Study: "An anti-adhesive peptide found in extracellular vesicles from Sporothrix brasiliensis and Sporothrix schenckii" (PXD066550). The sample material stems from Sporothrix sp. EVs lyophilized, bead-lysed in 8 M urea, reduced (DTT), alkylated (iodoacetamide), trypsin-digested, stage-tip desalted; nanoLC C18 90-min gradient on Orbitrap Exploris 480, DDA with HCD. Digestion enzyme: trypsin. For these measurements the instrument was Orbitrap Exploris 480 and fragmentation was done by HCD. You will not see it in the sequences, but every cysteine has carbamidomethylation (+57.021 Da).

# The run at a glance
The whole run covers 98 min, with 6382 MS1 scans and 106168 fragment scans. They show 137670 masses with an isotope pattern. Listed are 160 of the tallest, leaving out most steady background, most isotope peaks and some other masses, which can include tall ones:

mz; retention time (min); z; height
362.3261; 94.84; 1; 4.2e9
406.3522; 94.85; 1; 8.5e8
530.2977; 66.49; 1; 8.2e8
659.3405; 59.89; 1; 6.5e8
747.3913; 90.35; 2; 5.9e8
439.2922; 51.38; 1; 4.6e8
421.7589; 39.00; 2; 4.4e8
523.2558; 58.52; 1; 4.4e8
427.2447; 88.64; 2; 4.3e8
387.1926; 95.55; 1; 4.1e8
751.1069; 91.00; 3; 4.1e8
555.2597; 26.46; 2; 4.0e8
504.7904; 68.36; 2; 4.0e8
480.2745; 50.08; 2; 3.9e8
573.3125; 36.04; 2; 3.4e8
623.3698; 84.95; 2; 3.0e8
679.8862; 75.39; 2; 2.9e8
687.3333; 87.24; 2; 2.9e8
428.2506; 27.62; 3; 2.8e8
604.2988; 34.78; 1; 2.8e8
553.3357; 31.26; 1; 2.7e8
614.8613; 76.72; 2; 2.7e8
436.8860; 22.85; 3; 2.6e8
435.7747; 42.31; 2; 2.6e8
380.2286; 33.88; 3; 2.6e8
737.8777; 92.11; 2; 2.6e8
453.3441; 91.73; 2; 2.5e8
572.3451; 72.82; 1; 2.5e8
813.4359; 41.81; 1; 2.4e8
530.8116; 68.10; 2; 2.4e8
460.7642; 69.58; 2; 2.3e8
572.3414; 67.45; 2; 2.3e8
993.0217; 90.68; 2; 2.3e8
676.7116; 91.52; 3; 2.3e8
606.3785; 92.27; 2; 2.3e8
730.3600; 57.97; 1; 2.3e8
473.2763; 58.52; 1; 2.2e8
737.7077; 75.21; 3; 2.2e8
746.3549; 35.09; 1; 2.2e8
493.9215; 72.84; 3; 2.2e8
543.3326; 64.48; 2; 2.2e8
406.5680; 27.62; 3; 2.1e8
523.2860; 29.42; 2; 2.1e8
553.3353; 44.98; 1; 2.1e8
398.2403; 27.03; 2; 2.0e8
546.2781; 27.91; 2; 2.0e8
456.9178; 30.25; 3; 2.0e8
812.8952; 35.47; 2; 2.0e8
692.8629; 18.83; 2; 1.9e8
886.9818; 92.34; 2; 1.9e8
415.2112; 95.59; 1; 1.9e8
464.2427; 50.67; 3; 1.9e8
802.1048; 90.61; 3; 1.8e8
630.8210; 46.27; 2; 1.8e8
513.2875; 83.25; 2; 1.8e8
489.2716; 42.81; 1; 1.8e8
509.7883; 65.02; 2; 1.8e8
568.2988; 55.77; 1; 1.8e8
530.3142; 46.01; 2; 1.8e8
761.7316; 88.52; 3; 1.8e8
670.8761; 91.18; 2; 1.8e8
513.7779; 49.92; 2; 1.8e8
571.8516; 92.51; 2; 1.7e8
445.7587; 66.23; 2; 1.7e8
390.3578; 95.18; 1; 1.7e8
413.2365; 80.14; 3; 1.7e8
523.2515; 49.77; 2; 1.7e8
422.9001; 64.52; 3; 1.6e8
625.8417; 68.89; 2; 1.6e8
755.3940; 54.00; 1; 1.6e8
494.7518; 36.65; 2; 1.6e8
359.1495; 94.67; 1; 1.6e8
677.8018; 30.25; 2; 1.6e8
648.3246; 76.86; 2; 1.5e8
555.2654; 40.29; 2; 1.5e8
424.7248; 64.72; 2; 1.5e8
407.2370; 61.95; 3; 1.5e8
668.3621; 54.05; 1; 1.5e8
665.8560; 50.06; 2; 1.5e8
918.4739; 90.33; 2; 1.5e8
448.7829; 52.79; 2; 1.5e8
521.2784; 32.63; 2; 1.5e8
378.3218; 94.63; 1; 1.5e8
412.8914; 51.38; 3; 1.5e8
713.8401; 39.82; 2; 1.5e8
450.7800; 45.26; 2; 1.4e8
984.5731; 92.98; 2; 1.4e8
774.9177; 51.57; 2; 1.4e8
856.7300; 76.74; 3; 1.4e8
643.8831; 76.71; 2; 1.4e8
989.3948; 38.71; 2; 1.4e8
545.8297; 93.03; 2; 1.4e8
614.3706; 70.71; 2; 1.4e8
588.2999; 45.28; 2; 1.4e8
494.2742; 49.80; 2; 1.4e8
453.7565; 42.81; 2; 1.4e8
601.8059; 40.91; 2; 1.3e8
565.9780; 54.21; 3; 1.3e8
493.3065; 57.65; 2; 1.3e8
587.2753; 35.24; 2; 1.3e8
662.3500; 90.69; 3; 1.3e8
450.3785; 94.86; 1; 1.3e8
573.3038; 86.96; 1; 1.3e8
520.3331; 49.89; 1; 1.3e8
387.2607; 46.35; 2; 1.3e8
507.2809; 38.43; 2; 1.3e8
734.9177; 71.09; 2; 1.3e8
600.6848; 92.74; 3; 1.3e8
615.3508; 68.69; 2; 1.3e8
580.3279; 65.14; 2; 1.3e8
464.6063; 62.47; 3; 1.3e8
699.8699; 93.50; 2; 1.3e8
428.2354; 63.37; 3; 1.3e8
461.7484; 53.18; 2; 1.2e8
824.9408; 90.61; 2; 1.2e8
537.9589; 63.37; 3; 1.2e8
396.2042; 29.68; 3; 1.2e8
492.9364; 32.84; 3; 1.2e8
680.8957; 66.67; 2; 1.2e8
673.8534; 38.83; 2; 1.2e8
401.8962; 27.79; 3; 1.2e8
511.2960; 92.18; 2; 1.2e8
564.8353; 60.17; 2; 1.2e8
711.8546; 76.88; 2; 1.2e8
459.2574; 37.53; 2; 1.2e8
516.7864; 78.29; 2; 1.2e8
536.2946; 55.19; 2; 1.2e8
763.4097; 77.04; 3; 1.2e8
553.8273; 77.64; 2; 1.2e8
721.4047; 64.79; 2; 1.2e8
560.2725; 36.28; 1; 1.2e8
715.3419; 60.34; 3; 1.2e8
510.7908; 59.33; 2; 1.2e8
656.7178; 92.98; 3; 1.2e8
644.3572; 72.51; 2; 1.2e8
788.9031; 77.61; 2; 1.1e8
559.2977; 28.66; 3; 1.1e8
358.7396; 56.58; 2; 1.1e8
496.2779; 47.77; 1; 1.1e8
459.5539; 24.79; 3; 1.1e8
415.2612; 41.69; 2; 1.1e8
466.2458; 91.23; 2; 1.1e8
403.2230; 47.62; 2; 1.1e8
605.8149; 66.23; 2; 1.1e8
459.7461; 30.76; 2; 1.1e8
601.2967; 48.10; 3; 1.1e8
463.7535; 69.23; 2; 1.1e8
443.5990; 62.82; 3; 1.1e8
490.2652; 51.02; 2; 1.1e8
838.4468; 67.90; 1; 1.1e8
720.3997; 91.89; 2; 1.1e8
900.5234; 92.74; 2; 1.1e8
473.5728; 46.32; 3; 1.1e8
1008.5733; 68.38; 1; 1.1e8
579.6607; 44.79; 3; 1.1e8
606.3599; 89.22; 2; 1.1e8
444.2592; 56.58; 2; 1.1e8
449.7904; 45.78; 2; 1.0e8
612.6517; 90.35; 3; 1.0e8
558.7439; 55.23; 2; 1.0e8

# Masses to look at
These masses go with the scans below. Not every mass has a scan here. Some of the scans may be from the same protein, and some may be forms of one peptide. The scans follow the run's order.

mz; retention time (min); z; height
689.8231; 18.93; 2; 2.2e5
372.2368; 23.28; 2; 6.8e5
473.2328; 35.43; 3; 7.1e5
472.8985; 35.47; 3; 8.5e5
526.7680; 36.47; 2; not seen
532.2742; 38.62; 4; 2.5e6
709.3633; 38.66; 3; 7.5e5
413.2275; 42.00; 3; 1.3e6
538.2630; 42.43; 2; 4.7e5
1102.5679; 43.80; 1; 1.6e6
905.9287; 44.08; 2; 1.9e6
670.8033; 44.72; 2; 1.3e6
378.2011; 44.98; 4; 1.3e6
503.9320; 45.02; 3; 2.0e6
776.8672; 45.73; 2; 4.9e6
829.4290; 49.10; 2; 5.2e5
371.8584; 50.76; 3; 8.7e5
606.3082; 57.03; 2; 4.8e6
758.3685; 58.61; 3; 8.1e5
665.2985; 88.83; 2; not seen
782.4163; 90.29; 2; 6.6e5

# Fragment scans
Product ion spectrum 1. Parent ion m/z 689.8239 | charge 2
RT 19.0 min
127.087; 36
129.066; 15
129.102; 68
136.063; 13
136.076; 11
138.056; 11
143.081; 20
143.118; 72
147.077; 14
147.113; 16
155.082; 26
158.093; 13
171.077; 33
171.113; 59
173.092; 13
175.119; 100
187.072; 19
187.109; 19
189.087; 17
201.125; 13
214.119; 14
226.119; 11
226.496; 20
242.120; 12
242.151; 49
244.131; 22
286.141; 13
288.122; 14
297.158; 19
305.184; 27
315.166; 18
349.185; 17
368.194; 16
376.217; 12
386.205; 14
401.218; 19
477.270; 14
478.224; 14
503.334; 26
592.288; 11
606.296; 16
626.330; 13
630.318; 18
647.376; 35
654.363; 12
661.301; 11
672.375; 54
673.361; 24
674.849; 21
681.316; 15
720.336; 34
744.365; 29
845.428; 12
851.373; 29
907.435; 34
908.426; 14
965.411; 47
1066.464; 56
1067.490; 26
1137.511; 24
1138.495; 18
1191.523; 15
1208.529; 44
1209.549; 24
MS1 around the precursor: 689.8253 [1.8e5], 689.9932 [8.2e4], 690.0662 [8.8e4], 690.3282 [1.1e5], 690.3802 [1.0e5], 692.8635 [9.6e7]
Peak assignments: 175.119 [y_1+]; 143.118 [a_2+]; 171.113 [b_2+]; 1066.464 [y_9+]; 242.151 [b_3+]; 965.411 [y_8+]; 1208.529 [y_11+]; 720.336 [y_6+]; 851.373 [y_7+]; 1137.511 [y_10+]; 244.131 [int AAT]; 349.185 [y_3+]; 606.296 [y_5+]; 1191.523 [y_11-NH3+]; 681.316 [prec-NH3++]; 478.224 [y_4+]; 158.093 [y_1-NH3+]; 226.119 [int AAT-H2O]
Best hit: AVAATNMNQESSR
Estimated confidence: confident, 99%
Alternatives: none
Source protein: Kinesin-like protein (KLP1, A0ABP0CU96, Sporothrix eucalyptigena)

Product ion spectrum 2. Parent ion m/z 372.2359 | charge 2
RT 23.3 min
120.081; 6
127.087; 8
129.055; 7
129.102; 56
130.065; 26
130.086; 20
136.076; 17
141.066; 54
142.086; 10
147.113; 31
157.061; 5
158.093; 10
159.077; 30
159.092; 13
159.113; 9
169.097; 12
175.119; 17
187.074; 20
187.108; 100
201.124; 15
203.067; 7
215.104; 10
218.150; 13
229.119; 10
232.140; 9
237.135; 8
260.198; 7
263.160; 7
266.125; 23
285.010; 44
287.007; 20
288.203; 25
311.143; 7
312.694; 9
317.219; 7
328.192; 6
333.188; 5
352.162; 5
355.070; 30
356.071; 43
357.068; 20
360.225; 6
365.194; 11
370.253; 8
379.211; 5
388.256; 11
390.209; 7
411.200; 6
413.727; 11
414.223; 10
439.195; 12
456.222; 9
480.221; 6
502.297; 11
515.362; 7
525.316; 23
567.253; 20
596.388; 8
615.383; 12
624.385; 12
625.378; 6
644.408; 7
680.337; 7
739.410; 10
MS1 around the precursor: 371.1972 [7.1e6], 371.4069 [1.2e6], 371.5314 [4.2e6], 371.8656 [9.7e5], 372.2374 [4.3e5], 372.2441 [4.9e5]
Peak assignments: 129.102 [y_1-H2O+]; 147.113 [y_1+]; 130.086 [y_1-NH3+]; 201.124 [a_2+]; 218.150 [y_2+]; 229.119 [b_2+]; 515.362 [y_5+]; 644.408 [y_6+]; 317.219 [y_3+]; 328.192 [b_3+]
Best hit: VEVVVAK
Estimated confidence: fairly confident, 90%
Alternatives: none
Source protein: RNA-binding RNA annealing protein (YRA1, A0ABP0D7F9, Sporothrix epigloea)

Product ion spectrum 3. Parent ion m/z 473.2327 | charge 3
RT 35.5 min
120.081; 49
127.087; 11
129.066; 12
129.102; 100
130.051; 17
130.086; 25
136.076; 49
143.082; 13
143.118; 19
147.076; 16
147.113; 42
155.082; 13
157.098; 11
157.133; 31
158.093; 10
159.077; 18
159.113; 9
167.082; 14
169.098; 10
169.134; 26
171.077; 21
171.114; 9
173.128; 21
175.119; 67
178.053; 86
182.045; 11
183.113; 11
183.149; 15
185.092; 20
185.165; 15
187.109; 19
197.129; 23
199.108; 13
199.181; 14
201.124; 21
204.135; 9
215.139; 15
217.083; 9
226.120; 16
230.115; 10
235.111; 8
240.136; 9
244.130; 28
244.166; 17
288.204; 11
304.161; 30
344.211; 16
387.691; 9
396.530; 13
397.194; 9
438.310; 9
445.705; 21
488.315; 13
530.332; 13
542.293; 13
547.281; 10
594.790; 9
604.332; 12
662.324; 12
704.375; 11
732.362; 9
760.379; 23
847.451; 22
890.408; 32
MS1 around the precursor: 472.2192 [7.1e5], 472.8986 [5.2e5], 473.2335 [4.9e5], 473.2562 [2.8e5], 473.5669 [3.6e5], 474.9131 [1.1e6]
Peak assignments: 175.119 [y_1+]; 890.408 [y_7+]; 304.161 [y_2+]; 445.705 [y_7++]; 396.530 [y_10+++]; 129.066 [b_2+]; 230.115 [b_3+]; 547.281 [y_4+]; 158.093 [y_1-NH3+]
Best hit: AGTPSLPMDKDER with an M+1 precursor
Estimated confidence: leaning, 75%
Alternatives: something else (doubtful, 25%)
Source protein: Kinesin-like protein (KLP1, A0ABP0CU96, Sporothrix eucalyptigena), if the peptide is right

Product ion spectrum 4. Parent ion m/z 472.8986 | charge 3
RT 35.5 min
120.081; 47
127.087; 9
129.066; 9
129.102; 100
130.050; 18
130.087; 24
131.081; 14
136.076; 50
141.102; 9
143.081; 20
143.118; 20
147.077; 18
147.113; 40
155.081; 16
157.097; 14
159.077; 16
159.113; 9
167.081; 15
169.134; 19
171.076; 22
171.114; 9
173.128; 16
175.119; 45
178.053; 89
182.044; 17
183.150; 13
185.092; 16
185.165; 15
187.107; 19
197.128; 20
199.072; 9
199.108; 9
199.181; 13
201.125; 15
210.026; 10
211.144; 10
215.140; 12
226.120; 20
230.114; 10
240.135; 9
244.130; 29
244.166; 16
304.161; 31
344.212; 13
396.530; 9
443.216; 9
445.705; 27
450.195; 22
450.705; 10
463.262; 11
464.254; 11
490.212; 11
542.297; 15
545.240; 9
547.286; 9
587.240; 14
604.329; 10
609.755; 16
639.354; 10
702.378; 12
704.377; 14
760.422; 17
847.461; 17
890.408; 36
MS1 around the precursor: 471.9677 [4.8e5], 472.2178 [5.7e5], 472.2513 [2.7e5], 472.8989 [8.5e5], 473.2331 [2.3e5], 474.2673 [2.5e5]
Peak assignments: 175.119 [y_1+]; 890.408 [y_7+]; 304.161 [y_2+]; 445.705 [y_7++]; 230.114 [b_3+]; 129.066 [b_2+]; 396.530 [y_10+++]; 547.286 [y_4+]
Best hit: AGTPSLPMDKDER
Estimated confidence: fairly confident, 90%
Alternatives: none
Source protein: Kinesin-like protein (KLP1, A0ABP0CU96, Sporothrix eucalyptigena)

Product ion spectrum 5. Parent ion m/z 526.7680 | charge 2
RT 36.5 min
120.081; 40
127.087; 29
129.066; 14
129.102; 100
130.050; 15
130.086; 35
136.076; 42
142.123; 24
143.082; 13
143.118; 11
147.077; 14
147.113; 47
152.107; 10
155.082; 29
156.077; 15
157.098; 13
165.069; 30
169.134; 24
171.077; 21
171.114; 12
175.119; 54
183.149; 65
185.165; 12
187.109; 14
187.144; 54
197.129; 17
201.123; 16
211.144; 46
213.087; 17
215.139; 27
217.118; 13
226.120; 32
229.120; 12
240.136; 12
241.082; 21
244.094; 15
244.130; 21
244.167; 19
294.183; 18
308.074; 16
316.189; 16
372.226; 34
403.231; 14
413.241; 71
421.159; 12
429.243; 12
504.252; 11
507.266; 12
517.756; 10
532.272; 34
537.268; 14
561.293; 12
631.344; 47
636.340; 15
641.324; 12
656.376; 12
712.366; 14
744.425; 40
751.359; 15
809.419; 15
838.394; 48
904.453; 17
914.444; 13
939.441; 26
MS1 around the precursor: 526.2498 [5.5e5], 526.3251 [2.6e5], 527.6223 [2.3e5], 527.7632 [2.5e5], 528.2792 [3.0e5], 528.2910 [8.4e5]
Peak assignments: 129.102 [y_1-H2O+]; 187.144 [a_2+]; 838.394 [y_7+]; 147.113 [y_1+]; 120.081 [immonium F]; 130.086 [y_1-NH3+]; 215.139 [b_2+]; 939.441 [y_8+]; 294.183 [y_2+]; 197.129 [b_2-H2O+]; 636.340 [y_5+]; 751.359 [y_6+]; 537.268 [y_4+]; 517.756 [prec-H2O++]
Best hit: LTSDVNEFK
Estimated confidence: confident, 99%
Alternatives: none
Source protein: Kinesin-like protein (KLP1, A0ABP0CU96, Sporothrix eucalyptigena)
Likely also present: M[+15.9949]CLVEVER, charge 2, m/z 526.25; its peaks: 175.119 [y_1+]; 308.074 [b_2+]; 403.231 [y_3+]; 421.159 [b_3+]; 532.272 [y_4+]; 631.344 [y_5+]; 744.425 [y_6+]; 904.453 [y_7+]

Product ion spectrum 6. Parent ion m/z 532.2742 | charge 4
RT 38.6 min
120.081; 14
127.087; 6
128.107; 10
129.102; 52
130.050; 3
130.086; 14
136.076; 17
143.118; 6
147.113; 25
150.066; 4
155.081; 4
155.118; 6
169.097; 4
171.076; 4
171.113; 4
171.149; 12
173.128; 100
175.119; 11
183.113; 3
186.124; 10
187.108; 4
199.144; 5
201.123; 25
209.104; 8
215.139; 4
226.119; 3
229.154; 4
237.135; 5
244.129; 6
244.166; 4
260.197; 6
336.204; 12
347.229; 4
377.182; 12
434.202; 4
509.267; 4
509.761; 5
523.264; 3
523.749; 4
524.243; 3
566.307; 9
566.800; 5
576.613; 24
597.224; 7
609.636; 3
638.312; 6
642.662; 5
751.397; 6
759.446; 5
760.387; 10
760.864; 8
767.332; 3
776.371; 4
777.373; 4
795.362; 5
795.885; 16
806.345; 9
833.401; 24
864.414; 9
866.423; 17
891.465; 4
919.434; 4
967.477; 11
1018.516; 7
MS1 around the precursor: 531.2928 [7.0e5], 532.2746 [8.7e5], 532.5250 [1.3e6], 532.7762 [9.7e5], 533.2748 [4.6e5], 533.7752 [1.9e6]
Peak assignments: 173.128 [a_2+]; 129.102 [y_1-H2O+]; 201.123 [b_2+]; 147.113 [y_1+]; 833.401 [y_8+]; 576.613 [y_17+++]; 795.885 [y_16++]; 130.086 [y_1-NH3+]; 336.204 [int VVH]; 171.149 [int VV-CO]; 186.124 [int GK]; 864.414 [y_17++]; 566.307 [y_11++]; 209.104 [int HA]; 1018.516 [y_10+]; 260.197 [y_2+]; 143.118 [int LG-CO]; 642.662 [y_19+++]; 509.761 [y_10++]; 237.135 [int VH]; 199.144 [int VV]; 347.229 [y_3+]; 171.113 [int LG]; 776.371 [y_7+]; 609.636 [y_18+++]; 183.113 [b_2-H2O+]
Best hit: TVVVHAGTDDLGKGGNEESLK
Estimated confidence: confident, 99%
Alternatives: none
Source protein: Superoxide dismutase [Cu-Zn] (SOD1, A0ABP0CA52, Sporothrix eucalyptigena)

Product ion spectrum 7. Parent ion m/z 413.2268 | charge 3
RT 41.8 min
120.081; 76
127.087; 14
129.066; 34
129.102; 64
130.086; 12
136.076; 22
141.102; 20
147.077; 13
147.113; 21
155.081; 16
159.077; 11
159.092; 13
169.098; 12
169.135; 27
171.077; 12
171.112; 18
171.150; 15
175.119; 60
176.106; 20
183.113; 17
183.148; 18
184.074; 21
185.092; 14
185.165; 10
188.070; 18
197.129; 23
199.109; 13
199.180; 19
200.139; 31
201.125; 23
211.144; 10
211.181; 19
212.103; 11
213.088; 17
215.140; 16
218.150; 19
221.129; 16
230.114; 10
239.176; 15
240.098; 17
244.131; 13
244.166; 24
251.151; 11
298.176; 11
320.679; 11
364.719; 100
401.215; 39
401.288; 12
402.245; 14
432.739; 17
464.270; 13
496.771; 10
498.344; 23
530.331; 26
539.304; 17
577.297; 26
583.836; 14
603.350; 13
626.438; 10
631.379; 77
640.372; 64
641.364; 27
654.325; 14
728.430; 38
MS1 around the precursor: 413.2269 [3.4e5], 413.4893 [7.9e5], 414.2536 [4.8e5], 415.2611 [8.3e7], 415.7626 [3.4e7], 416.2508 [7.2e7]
Peak assignments: 175.119 [y_1+]; 200.139 [a_2+]; 432.739 [y_7-NH3++]; 539.304 [y_4+]; 402.245 [y_3+]; 320.679 [y_5++]; 496.771 [y_8-H2O++]
Best hit: NLEQLTHVQR
Estimated confidence: tentative, 50%
Alternatives: something else (tentative, 50%)
Source protein: Kinesin-like protein (KLP1, A0ABP0CU96, Sporothrix eucalyptigena), if the peptide is right

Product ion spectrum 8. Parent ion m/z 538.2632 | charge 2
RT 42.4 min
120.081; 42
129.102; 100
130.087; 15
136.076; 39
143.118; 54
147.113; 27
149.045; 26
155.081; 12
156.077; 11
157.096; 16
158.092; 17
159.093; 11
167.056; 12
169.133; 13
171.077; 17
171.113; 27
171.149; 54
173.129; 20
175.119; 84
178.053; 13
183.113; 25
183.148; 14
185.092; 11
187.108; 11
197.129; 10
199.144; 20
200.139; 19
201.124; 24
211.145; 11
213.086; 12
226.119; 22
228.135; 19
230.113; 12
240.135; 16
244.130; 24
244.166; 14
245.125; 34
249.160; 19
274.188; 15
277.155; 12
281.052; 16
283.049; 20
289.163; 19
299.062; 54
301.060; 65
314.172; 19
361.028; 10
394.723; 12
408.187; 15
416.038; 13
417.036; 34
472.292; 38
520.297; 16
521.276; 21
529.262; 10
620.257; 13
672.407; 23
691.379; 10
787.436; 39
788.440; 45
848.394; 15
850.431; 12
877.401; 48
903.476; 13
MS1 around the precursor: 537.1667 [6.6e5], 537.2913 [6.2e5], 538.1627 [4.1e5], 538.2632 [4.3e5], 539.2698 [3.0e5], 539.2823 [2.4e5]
Peak assignments: none
Best hit: unidentified

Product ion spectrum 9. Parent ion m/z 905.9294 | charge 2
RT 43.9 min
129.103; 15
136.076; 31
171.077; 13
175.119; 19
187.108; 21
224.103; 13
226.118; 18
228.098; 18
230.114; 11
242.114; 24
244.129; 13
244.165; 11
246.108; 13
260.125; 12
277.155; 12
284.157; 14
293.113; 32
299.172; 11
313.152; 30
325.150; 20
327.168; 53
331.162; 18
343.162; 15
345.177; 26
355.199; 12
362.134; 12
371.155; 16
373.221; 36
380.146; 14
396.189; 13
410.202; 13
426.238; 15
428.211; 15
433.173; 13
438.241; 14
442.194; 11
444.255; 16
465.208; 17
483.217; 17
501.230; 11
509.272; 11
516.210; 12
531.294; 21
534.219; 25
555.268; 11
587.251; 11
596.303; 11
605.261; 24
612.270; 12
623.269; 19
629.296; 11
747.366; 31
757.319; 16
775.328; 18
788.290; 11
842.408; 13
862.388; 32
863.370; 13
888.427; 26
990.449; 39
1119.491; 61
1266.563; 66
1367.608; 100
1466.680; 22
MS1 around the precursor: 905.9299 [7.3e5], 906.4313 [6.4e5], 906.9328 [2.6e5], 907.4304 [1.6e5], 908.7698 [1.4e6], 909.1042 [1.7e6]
Peak assignments: 1367.608 [b_13+]; 1266.563 [y_11+]; 1119.491 [y_10+]; 327.168 [b_4-H2O+]; 990.449 [y_9+]; 373.221 [y_3+]; 862.388 [y_8+]; 747.366 [y_7+]; 345.177 [b_4+]; 1466.680 [y_13+]; 187.108 [b_2+]; 531.294 [y_5+]; 175.119 [y_1+]; 228.098 [int SGT-H2O]; 226.118 [b_3-H2O+]; 444.255 [y_4+]; 426.238 [b_5-H2O+]; 246.108 [int SGT]; 244.129 [b_3+]
Best hit: VSGTVTFEQDSESAPTR
Estimated confidence: confident, 99%
Alternatives: none
Source protein: Superoxide dismutase [Cu-Zn] (SOD1, A0ABP0CA52, Sporothrix eucalyptigena)

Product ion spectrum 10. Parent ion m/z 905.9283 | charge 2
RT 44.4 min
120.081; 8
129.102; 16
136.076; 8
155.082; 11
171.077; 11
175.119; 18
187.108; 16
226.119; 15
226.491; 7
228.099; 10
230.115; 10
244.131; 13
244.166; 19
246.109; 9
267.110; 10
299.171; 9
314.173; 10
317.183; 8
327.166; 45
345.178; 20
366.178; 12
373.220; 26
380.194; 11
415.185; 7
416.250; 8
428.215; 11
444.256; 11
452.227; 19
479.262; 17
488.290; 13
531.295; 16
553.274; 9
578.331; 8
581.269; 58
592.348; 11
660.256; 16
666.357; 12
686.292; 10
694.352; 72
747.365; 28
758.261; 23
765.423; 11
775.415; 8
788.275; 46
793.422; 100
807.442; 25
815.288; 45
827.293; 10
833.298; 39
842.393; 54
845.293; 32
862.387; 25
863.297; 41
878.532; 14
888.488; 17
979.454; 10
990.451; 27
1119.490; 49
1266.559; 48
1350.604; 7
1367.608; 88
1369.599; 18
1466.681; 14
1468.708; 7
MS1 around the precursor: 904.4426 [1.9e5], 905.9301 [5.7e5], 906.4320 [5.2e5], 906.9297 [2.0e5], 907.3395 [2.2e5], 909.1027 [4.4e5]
Same precursor as scan 9. Shared peaks include that scan's y_4+, y_5+, y_7+, y_8+, y_9+, y_10+, y_11+ and y_13+.
Peak assignments: 1367.608 [b_13+]; 1119.490 [y_10+]; 1266.559 [y_11+]; 327.166 [b_4-H2O+]; 747.365 [y_7+]; 990.451 [y_9+]; 373.220 [y_3+]; 862.387 [y_8+]; 345.178 [b_4+]; 175.119 [y_1+]; 187.108 [b_2+]; 531.295 [y_5+]; 226.119 [b_3-H2O+]; 1466.681 [y_13+]; 244.131 [b_3+]; 444.256 [y_4+]; 228.099 [int SGT-H2O]; 246.109 [int SGT]; 120.081 [immonium F]; 317.183 [a_4+]
Best hit: VSGTVTFEQDSESAPTR
Estimated confidence: confident, 99%
Alternatives: none
Source protein: Superoxide dismutase [Cu-Zn] (SOD1, A0ABP0CA52, Sporothrix eucalyptigena)

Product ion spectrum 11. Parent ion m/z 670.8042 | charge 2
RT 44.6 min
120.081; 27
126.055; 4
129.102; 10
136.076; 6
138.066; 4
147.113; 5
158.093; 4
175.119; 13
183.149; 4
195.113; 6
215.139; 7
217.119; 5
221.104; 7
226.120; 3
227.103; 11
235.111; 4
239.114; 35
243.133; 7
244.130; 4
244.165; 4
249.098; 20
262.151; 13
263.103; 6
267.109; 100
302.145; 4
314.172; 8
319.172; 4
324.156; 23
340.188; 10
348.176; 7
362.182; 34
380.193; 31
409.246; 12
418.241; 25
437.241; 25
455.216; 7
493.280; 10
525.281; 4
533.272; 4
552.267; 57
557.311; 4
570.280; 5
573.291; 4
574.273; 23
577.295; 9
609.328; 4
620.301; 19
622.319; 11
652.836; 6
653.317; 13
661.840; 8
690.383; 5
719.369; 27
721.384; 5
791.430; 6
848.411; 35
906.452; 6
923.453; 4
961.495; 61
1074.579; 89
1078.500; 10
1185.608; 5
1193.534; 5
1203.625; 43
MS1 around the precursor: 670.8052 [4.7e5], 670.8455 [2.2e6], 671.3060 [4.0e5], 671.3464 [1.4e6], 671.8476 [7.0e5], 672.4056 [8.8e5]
Peak assignments: 120.081 [immonium F]; 175.119 [y_1+]; 262.151 [y_2+]; 1078.500 [y_10+]; 577.295 [y_5+]; 791.430 [y_7+]; 263.103 [b_2+]; 906.452 [y_8+]; 690.383 [y_6+]; 1193.534 [y_11+]; 158.093 [y_1-NH3+]; 235.111 [a_2+]
Best hit: FDGDDTLTVDSR
Estimated confidence: fairly confident, 90%
Alternatives: none
Source protein: a variant or close relative of Kinesin-like protein (KLP1, A0ABP0CU96, Sporothrix eucalyptigena)
Likely also present: HEILEVSDVSGR, charge 2, m/z 670.84; its peaks: 267.109 [b_2+]; 319.172 [y_3+]; 380.193 [b_3+]; 418.241 [y_4+]; 493.280 [b_4+]; 533.272 [y_5+]; 620.301 [y_6+]; 622.319 [b_5+]; 719.369 [y_7+]; 721.384 [b_6+]; 848.411 [y_8+]; 923.453 [b_8+]; 961.495 [y_9+]; 1074.579 [y_10+]; 1203.625 [y_11+]

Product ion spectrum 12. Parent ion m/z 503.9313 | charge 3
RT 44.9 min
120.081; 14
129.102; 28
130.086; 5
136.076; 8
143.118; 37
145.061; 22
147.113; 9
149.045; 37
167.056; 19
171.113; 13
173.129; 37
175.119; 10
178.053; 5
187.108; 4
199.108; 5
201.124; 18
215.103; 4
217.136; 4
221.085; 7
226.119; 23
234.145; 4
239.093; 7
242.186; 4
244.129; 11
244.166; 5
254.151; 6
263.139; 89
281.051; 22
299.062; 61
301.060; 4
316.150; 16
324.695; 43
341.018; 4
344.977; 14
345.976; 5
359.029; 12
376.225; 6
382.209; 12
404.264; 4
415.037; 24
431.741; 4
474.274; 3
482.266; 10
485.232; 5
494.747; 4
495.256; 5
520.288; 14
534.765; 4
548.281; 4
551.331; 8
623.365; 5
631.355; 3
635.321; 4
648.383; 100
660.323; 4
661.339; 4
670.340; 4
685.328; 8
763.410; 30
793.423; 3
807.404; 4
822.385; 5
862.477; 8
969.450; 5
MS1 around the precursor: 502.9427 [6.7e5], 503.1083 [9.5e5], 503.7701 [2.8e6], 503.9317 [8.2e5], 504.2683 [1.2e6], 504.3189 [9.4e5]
Peak assignments: 143.118 [a_2+]; 129.102 [y_1-H2O+]; 120.081 [immonium F]; 171.113 [b_2+]; 147.113 [y_1+]; 685.328 [y_7+]; 969.450 [y_9+]; 822.385 [y_8+]; 485.232 [y_9++]; 130.086 [y_1-NH3+]; 661.339 [y_13-H2O++]; 670.340 [y_13++]; 534.765 [y_10++]; 234.145 [y_2+]
Best hit: GIATVVFHHADGASK
Estimated confidence: fairly confident, 90%
Alternatives: none
Source protein: RNA-binding RNA annealing protein (YRA1, A0ABP0D7F9, Sporothrix epigloea)

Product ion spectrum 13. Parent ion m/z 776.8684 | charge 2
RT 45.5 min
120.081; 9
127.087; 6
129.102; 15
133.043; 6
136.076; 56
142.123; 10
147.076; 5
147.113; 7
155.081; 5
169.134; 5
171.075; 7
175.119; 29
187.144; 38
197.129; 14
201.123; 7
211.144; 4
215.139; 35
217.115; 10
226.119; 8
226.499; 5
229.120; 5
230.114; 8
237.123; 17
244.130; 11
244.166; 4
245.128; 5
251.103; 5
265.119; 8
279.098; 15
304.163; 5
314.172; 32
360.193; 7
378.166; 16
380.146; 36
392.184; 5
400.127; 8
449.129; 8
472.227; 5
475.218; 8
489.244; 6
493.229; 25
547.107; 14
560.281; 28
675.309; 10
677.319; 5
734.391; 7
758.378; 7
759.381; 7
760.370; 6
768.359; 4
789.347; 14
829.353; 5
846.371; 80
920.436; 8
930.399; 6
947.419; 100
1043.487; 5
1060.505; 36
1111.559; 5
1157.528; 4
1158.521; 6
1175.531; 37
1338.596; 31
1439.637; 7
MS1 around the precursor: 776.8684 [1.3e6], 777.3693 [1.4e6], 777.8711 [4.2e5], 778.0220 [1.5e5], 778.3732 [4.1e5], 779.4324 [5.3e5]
Peak assignments: 947.419 [y_9+]; 846.371 [y_8+]; 136.076 [immonium Y]; 187.144 [a_2+]; 1175.531 [y_11+]; 380.146 [int TYD]; 1060.505 [y_10+]; 215.139 [b_2+]; 1338.596 [y_12+]; 175.119 [y_1+]; 560.281 [y_5+]; 493.229 [b_4+]; 237.123 [int TY-CO]; 279.098 [int YD]; 197.129 [b_2-H2O+]; 789.347 [y_7+]; 675.309 [y_6+]; 265.119 [int TY]; 475.218 [b_4-H2O+]; 201.123 [int DL-CO]; 1439.637 [y_13+]; 360.193 [b_3-H2O+]; 489.244 [y_4+]; 930.399 [y_9-NH3+]; 392.184 [int YDL]; 829.353 [y_8-NH3+]; 251.103 [int YD-CO]; 304.163 [y_2+]; 229.120 [int DL]; 768.359 [prec-NH3++]; 1157.528 [y_11-H2O+]
Best hit: ITYDLTGNDANAER
Estimated confidence: confident, 99%
Alternatives: none
Source protein: Superoxide dismutase [Cu-Zn] (SOD1, A0ABP0CA52, Sporothrix eucalyptigena)

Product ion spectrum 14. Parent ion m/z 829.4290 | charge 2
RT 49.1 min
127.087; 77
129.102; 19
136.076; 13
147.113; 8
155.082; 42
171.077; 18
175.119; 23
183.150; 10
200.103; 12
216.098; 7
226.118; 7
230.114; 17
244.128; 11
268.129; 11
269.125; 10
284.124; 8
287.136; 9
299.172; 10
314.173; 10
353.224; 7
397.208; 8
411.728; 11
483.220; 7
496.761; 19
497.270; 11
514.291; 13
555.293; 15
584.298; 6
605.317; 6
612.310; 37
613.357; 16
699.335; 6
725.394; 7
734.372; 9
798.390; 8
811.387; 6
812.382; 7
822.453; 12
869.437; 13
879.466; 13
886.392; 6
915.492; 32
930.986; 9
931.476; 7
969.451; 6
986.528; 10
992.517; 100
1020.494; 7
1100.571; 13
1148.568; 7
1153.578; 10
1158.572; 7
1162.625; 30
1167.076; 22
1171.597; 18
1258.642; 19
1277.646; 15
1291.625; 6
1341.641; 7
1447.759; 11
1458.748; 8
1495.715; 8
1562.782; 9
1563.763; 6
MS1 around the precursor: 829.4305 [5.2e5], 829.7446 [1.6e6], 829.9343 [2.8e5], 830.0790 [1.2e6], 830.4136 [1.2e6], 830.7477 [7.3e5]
Peak assignments: 915.492 [y_8+]; 175.119 [y_1+]; 1258.642 [y_12+]; 1171.597 [y_11+]; 1100.571 [y_10+]; 200.103 [b_2+]; 269.125 [b_3-H2O+]; 986.528 [y_9+]; 287.136 [b_3+]; 1458.748 [y_14+]
Best hit: AQSLSANAPNVITTDR
Estimated confidence: confident, 99%
Alternatives: none
Source protein: SNF1-interacting protein (SIP5, A0ABP0C037, Sporothrix eucalyptigena)

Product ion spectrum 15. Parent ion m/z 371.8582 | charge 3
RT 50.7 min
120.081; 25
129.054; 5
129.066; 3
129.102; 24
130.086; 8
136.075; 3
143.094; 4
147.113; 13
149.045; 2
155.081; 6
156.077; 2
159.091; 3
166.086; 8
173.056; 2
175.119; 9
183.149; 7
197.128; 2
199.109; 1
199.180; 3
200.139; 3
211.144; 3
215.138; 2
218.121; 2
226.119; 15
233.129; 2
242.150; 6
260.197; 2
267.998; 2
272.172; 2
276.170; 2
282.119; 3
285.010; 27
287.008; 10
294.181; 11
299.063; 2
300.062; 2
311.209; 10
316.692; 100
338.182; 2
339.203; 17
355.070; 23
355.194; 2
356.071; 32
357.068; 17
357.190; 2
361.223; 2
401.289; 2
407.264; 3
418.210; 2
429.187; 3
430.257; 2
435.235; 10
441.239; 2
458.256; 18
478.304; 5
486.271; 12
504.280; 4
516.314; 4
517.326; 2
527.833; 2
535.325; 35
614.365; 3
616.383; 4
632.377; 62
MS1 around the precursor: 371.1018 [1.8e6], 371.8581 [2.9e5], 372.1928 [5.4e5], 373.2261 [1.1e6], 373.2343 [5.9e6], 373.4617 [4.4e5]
Peak assignments: none
Best hit: no reliable match

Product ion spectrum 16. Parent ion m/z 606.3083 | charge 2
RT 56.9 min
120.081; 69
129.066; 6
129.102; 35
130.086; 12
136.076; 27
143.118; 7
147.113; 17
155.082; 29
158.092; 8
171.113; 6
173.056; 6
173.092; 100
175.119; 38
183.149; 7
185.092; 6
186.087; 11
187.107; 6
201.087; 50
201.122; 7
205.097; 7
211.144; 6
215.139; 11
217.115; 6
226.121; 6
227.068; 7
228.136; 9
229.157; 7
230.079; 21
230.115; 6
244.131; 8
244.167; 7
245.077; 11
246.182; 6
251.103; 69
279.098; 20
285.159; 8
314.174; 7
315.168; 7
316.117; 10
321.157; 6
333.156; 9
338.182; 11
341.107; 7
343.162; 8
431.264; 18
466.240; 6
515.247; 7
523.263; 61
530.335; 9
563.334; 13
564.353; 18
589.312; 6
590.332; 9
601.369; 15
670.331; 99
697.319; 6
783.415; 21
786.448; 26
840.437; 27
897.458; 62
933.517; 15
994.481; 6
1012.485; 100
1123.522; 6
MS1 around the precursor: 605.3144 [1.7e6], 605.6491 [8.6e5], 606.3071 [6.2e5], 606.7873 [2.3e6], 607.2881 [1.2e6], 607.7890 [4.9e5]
Peak assignments: 120.081 [immonium F]; 251.103 [a_2+]; 129.102 [y_1-H2O+]; 136.076 [immonium Y]; 786.448 [y_8+]; 279.098 [b_2+]; 431.264 [y_4+]; 147.113 [y_1+]; 601.369 [y_6+]; 933.517 [y_9+]; 130.086 [y_1-NH3+]; 228.136 [int AVG]; 530.335 [y_5+]; 333.156 [int FGQ]; 229.157 [y_2-NH3+]; 246.182 [y_2+]
Best hit: DYFGQAVGQVK
Estimated confidence: confident, 99%
Alternatives: none
Source protein: RNA-binding RNA annealing protein (YRA1, A0ABP0D7F9, Sporothrix epigloea)

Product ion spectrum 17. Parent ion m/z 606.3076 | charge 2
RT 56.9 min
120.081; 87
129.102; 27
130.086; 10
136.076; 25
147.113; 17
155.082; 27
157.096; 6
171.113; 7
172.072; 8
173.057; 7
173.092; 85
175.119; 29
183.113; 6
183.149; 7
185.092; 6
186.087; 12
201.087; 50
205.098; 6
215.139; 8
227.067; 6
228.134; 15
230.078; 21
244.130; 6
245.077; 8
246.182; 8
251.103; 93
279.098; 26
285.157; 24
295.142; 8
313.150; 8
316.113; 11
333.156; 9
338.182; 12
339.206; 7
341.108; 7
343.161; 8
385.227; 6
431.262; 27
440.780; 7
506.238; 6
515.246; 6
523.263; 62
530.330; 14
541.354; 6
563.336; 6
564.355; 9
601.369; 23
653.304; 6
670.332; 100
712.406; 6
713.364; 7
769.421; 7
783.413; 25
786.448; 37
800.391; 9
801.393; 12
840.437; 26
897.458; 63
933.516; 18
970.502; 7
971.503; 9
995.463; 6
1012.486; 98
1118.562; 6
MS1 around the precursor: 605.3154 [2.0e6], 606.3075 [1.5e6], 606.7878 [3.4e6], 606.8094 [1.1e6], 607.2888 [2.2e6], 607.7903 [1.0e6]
Same precursor as scan 16 and at about the same time. Recurring here: scan 16's b_2+, y_1+, y_2+, y_4+, y_5+, y_6+, y_8+ and y_9+.
Peak assignments: 251.103 [a_2+]; 120.081 [immonium F]; 786.448 [y_8+]; 431.262 [y_4+]; 129.102 [y_1-H2O+]; 279.098 [b_2+]; 136.076 [immonium Y]; 285.157 [int VGQ]; 601.369 [y_6+]; 933.516 [y_9+]; 147.113 [y_1+]; 228.134 [int AVG]; 530.330 [y_5+]; 130.086 [y_1-NH3+]; 333.156 [int FGQ]; 246.182 [y_2+]; 769.421 [y_8-NH3+]; 712.406 [y_7-NH3+]
Best hit: DYFGQAVGQVK
Estimated confidence: confident, 99%
Alternatives: none
Source protein: RNA-binding RNA annealing protein (YRA1, A0ABP0D7F9, Sporothrix epigloea)

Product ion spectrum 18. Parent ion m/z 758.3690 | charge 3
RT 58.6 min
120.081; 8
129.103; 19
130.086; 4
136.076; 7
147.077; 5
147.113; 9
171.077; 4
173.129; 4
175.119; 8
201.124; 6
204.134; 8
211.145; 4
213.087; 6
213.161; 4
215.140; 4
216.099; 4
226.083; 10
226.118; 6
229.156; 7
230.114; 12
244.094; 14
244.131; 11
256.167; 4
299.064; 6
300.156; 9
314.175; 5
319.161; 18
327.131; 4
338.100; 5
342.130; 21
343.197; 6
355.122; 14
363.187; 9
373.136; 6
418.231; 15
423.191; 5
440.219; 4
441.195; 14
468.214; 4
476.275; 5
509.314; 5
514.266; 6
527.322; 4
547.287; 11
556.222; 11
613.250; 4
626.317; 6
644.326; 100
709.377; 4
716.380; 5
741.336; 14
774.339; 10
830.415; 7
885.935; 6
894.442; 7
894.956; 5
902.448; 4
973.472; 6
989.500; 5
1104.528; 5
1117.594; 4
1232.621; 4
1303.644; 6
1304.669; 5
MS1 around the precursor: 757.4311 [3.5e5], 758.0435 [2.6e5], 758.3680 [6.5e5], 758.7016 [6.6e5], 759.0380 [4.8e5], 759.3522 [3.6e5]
Peak assignments: 129.103 [y_1-H2O+]; 244.094 [b_2+]; 355.122 [b_3-H2O+]; 226.083 [b_2-H2O+]; 147.113 [y_1+]; 300.156 [int IAD]; 363.187 [y_3+]; 830.415 [y_15++]; 894.442 [y_16++]; 885.935 [y_16-NH3++]; 1303.644 [y_12+]; 343.197 [int AALS]; 373.136 [b_3+]; 476.275 [y_4+]; 989.500 [y_9+]; 1117.594 [y_10+]; 1232.621 [y_11+]; 256.167 [int AAL]; 468.214 [b_4-H2O+]; 130.086 [y_1-NH3+]; 216.099 [a_2+]
Best hit: ENELQDQIADKENQAALSEK
Estimated confidence: confident, 99%
Alternatives: none
Source protein: Kinesin-like protein (KLP1, A0ABP0CU96, Sporothrix eucalyptigena)

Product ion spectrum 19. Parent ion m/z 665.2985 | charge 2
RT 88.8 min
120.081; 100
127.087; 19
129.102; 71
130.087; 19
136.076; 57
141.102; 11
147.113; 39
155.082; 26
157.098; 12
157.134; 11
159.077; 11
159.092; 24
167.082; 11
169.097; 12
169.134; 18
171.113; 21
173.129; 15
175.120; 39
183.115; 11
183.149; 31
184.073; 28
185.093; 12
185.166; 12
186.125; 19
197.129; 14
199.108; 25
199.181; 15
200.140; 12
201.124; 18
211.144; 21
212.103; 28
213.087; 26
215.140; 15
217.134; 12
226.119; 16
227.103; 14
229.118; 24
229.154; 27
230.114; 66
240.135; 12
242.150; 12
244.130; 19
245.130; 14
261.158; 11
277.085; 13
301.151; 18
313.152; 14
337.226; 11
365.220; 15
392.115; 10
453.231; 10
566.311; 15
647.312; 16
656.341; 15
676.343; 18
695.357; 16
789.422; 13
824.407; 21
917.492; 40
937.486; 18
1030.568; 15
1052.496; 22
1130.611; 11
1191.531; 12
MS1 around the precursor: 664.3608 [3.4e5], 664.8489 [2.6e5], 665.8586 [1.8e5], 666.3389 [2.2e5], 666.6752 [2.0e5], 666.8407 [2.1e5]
Peak assignments: 120.081 [immonium F]; 175.120 [y_1+]; 213.087 [b_2-CH4SO+]; 824.407 [y_6+]; 937.486 [y_7+]; 695.357 [y_5+]; 566.311 [y_4+]; 277.085 [b_2+]; 392.115 [b_3+]; 453.231 [y_3+]
Best hit: M[+15.9949]EDLEELMFR with an M+1 precursor
Estimated confidence: fairly confident, 95%
Alternatives: none
Source protein: SNF1-interacting protein (SIP5, A0ABP0C037, Sporothrix eucalyptigena)

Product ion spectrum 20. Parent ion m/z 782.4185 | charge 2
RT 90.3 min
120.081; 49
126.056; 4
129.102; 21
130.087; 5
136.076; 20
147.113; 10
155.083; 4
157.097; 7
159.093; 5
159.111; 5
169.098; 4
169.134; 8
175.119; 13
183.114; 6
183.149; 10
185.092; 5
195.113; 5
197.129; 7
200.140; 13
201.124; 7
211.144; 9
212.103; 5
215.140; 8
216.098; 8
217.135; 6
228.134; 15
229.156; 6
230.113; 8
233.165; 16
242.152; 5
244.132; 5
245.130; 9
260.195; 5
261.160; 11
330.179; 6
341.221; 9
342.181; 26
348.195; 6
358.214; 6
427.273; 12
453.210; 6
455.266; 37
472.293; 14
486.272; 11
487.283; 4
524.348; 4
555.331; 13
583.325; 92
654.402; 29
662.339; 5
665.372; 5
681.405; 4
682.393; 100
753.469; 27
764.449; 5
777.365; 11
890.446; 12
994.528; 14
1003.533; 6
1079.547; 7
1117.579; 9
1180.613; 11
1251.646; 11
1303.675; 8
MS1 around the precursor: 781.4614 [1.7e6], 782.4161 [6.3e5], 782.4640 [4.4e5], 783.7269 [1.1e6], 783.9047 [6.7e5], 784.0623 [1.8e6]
Peak assignments: 120.081 [immonium F]; 129.102 [y_1-H2O+]; 233.165 [a_2+]; 890.446 [y_8+]; 261.160 [b_2+]; 777.365 [y_7+]; 147.113 [y_1+]; 1117.579 [y_10+]; 1303.675 [y_12+]; 330.179 [b_3-H2O+]; 348.195 [b_3+]; 1003.533 [y_9+]; 260.195 [y_2+]; 130.087 [y_1-NH3+]; 662.339 [y_6+]
Best hit: LFSVNLLDESGEIK
Estimated confidence: confident, 99%
Alternatives: none
Source protein: Replication protein A subunit (RFA1, A0ABP0B914, Sporothrix eucalyptigena)

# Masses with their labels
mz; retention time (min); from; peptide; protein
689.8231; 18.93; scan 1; AVAATNMNQESSR; KLP1
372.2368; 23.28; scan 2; VEVVVAK; YRA1
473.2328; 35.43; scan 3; AGTPSLPMDKDER with an M+1 precursor (uncertain); KLP1, if the peptide is right
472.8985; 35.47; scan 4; AGTPSLPMDKDER; KLP1
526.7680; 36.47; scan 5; LTSDVNEFK; KLP1
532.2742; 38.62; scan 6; TVVVHAGTDDLGKGGNEESLK; SOD1
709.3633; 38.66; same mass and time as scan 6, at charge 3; TVVVHAGTDDLGKGGNEESLK; SOD1
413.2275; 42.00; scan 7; NLEQLTHVQR (uncertain); KLP1, if the peptide is right
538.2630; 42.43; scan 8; unknown; -
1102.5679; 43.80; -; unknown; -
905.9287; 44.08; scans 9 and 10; VSGTVTFEQDSESAPTR; SOD1
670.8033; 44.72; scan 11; FDGDDTLTVDSR; a variant or close relative of KLP1
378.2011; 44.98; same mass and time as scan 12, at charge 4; GIATVVFHHADGASK; YRA1
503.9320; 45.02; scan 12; GIATVVFHHADGASK; YRA1
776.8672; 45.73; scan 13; ITYDLTGNDANAER; SOD1
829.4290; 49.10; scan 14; AQSLSANAPNVITTDR; SIP5
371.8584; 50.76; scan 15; unknown; -
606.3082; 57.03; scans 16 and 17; DYFGQAVGQVK; YRA1
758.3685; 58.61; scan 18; ENELQDQIADKENQAALSEK; KLP1
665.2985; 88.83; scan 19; M[+15.9949]EDLEELMFR with an M+1 precursor; SIP5
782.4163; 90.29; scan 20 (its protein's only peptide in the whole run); LFSVNLLDESGEIK; RFA1 (rests on one peptide)

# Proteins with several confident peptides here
- Scans 1, 4, 5, 11 and 18: 5 peptides of Kinesin-like protein (KLP1, A0ABP0CU96, Sporothrix eucalyptigena) or of its close relatives. Scans 3 and 7 may belong here too.
- Scans 2, 12, 16 and 17: 3 peptides of RNA-binding RNA annealing protein (YRA1, A0ABP0D7F9, Sporothrix epigloea). These scans cover residues 89-99, 113-127 and 144-150 of its 262 residues.
- Scans 6, 9, 10 and 13: 3 peptides of Superoxide dismutase [Cu-Zn] (SOD1, A0ABP0CA52, Sporothrix eucalyptigena). These scans cover residues 14-44 and 117-137 of its 154 residues.
- Scans 14 and 19: 2 peptides of SNF1-interacting protein (SIP5, A0ABP0C037, Sporothrix eucalyptigena). These scans cover residues 450-465 and 571-580 of its 977 residues.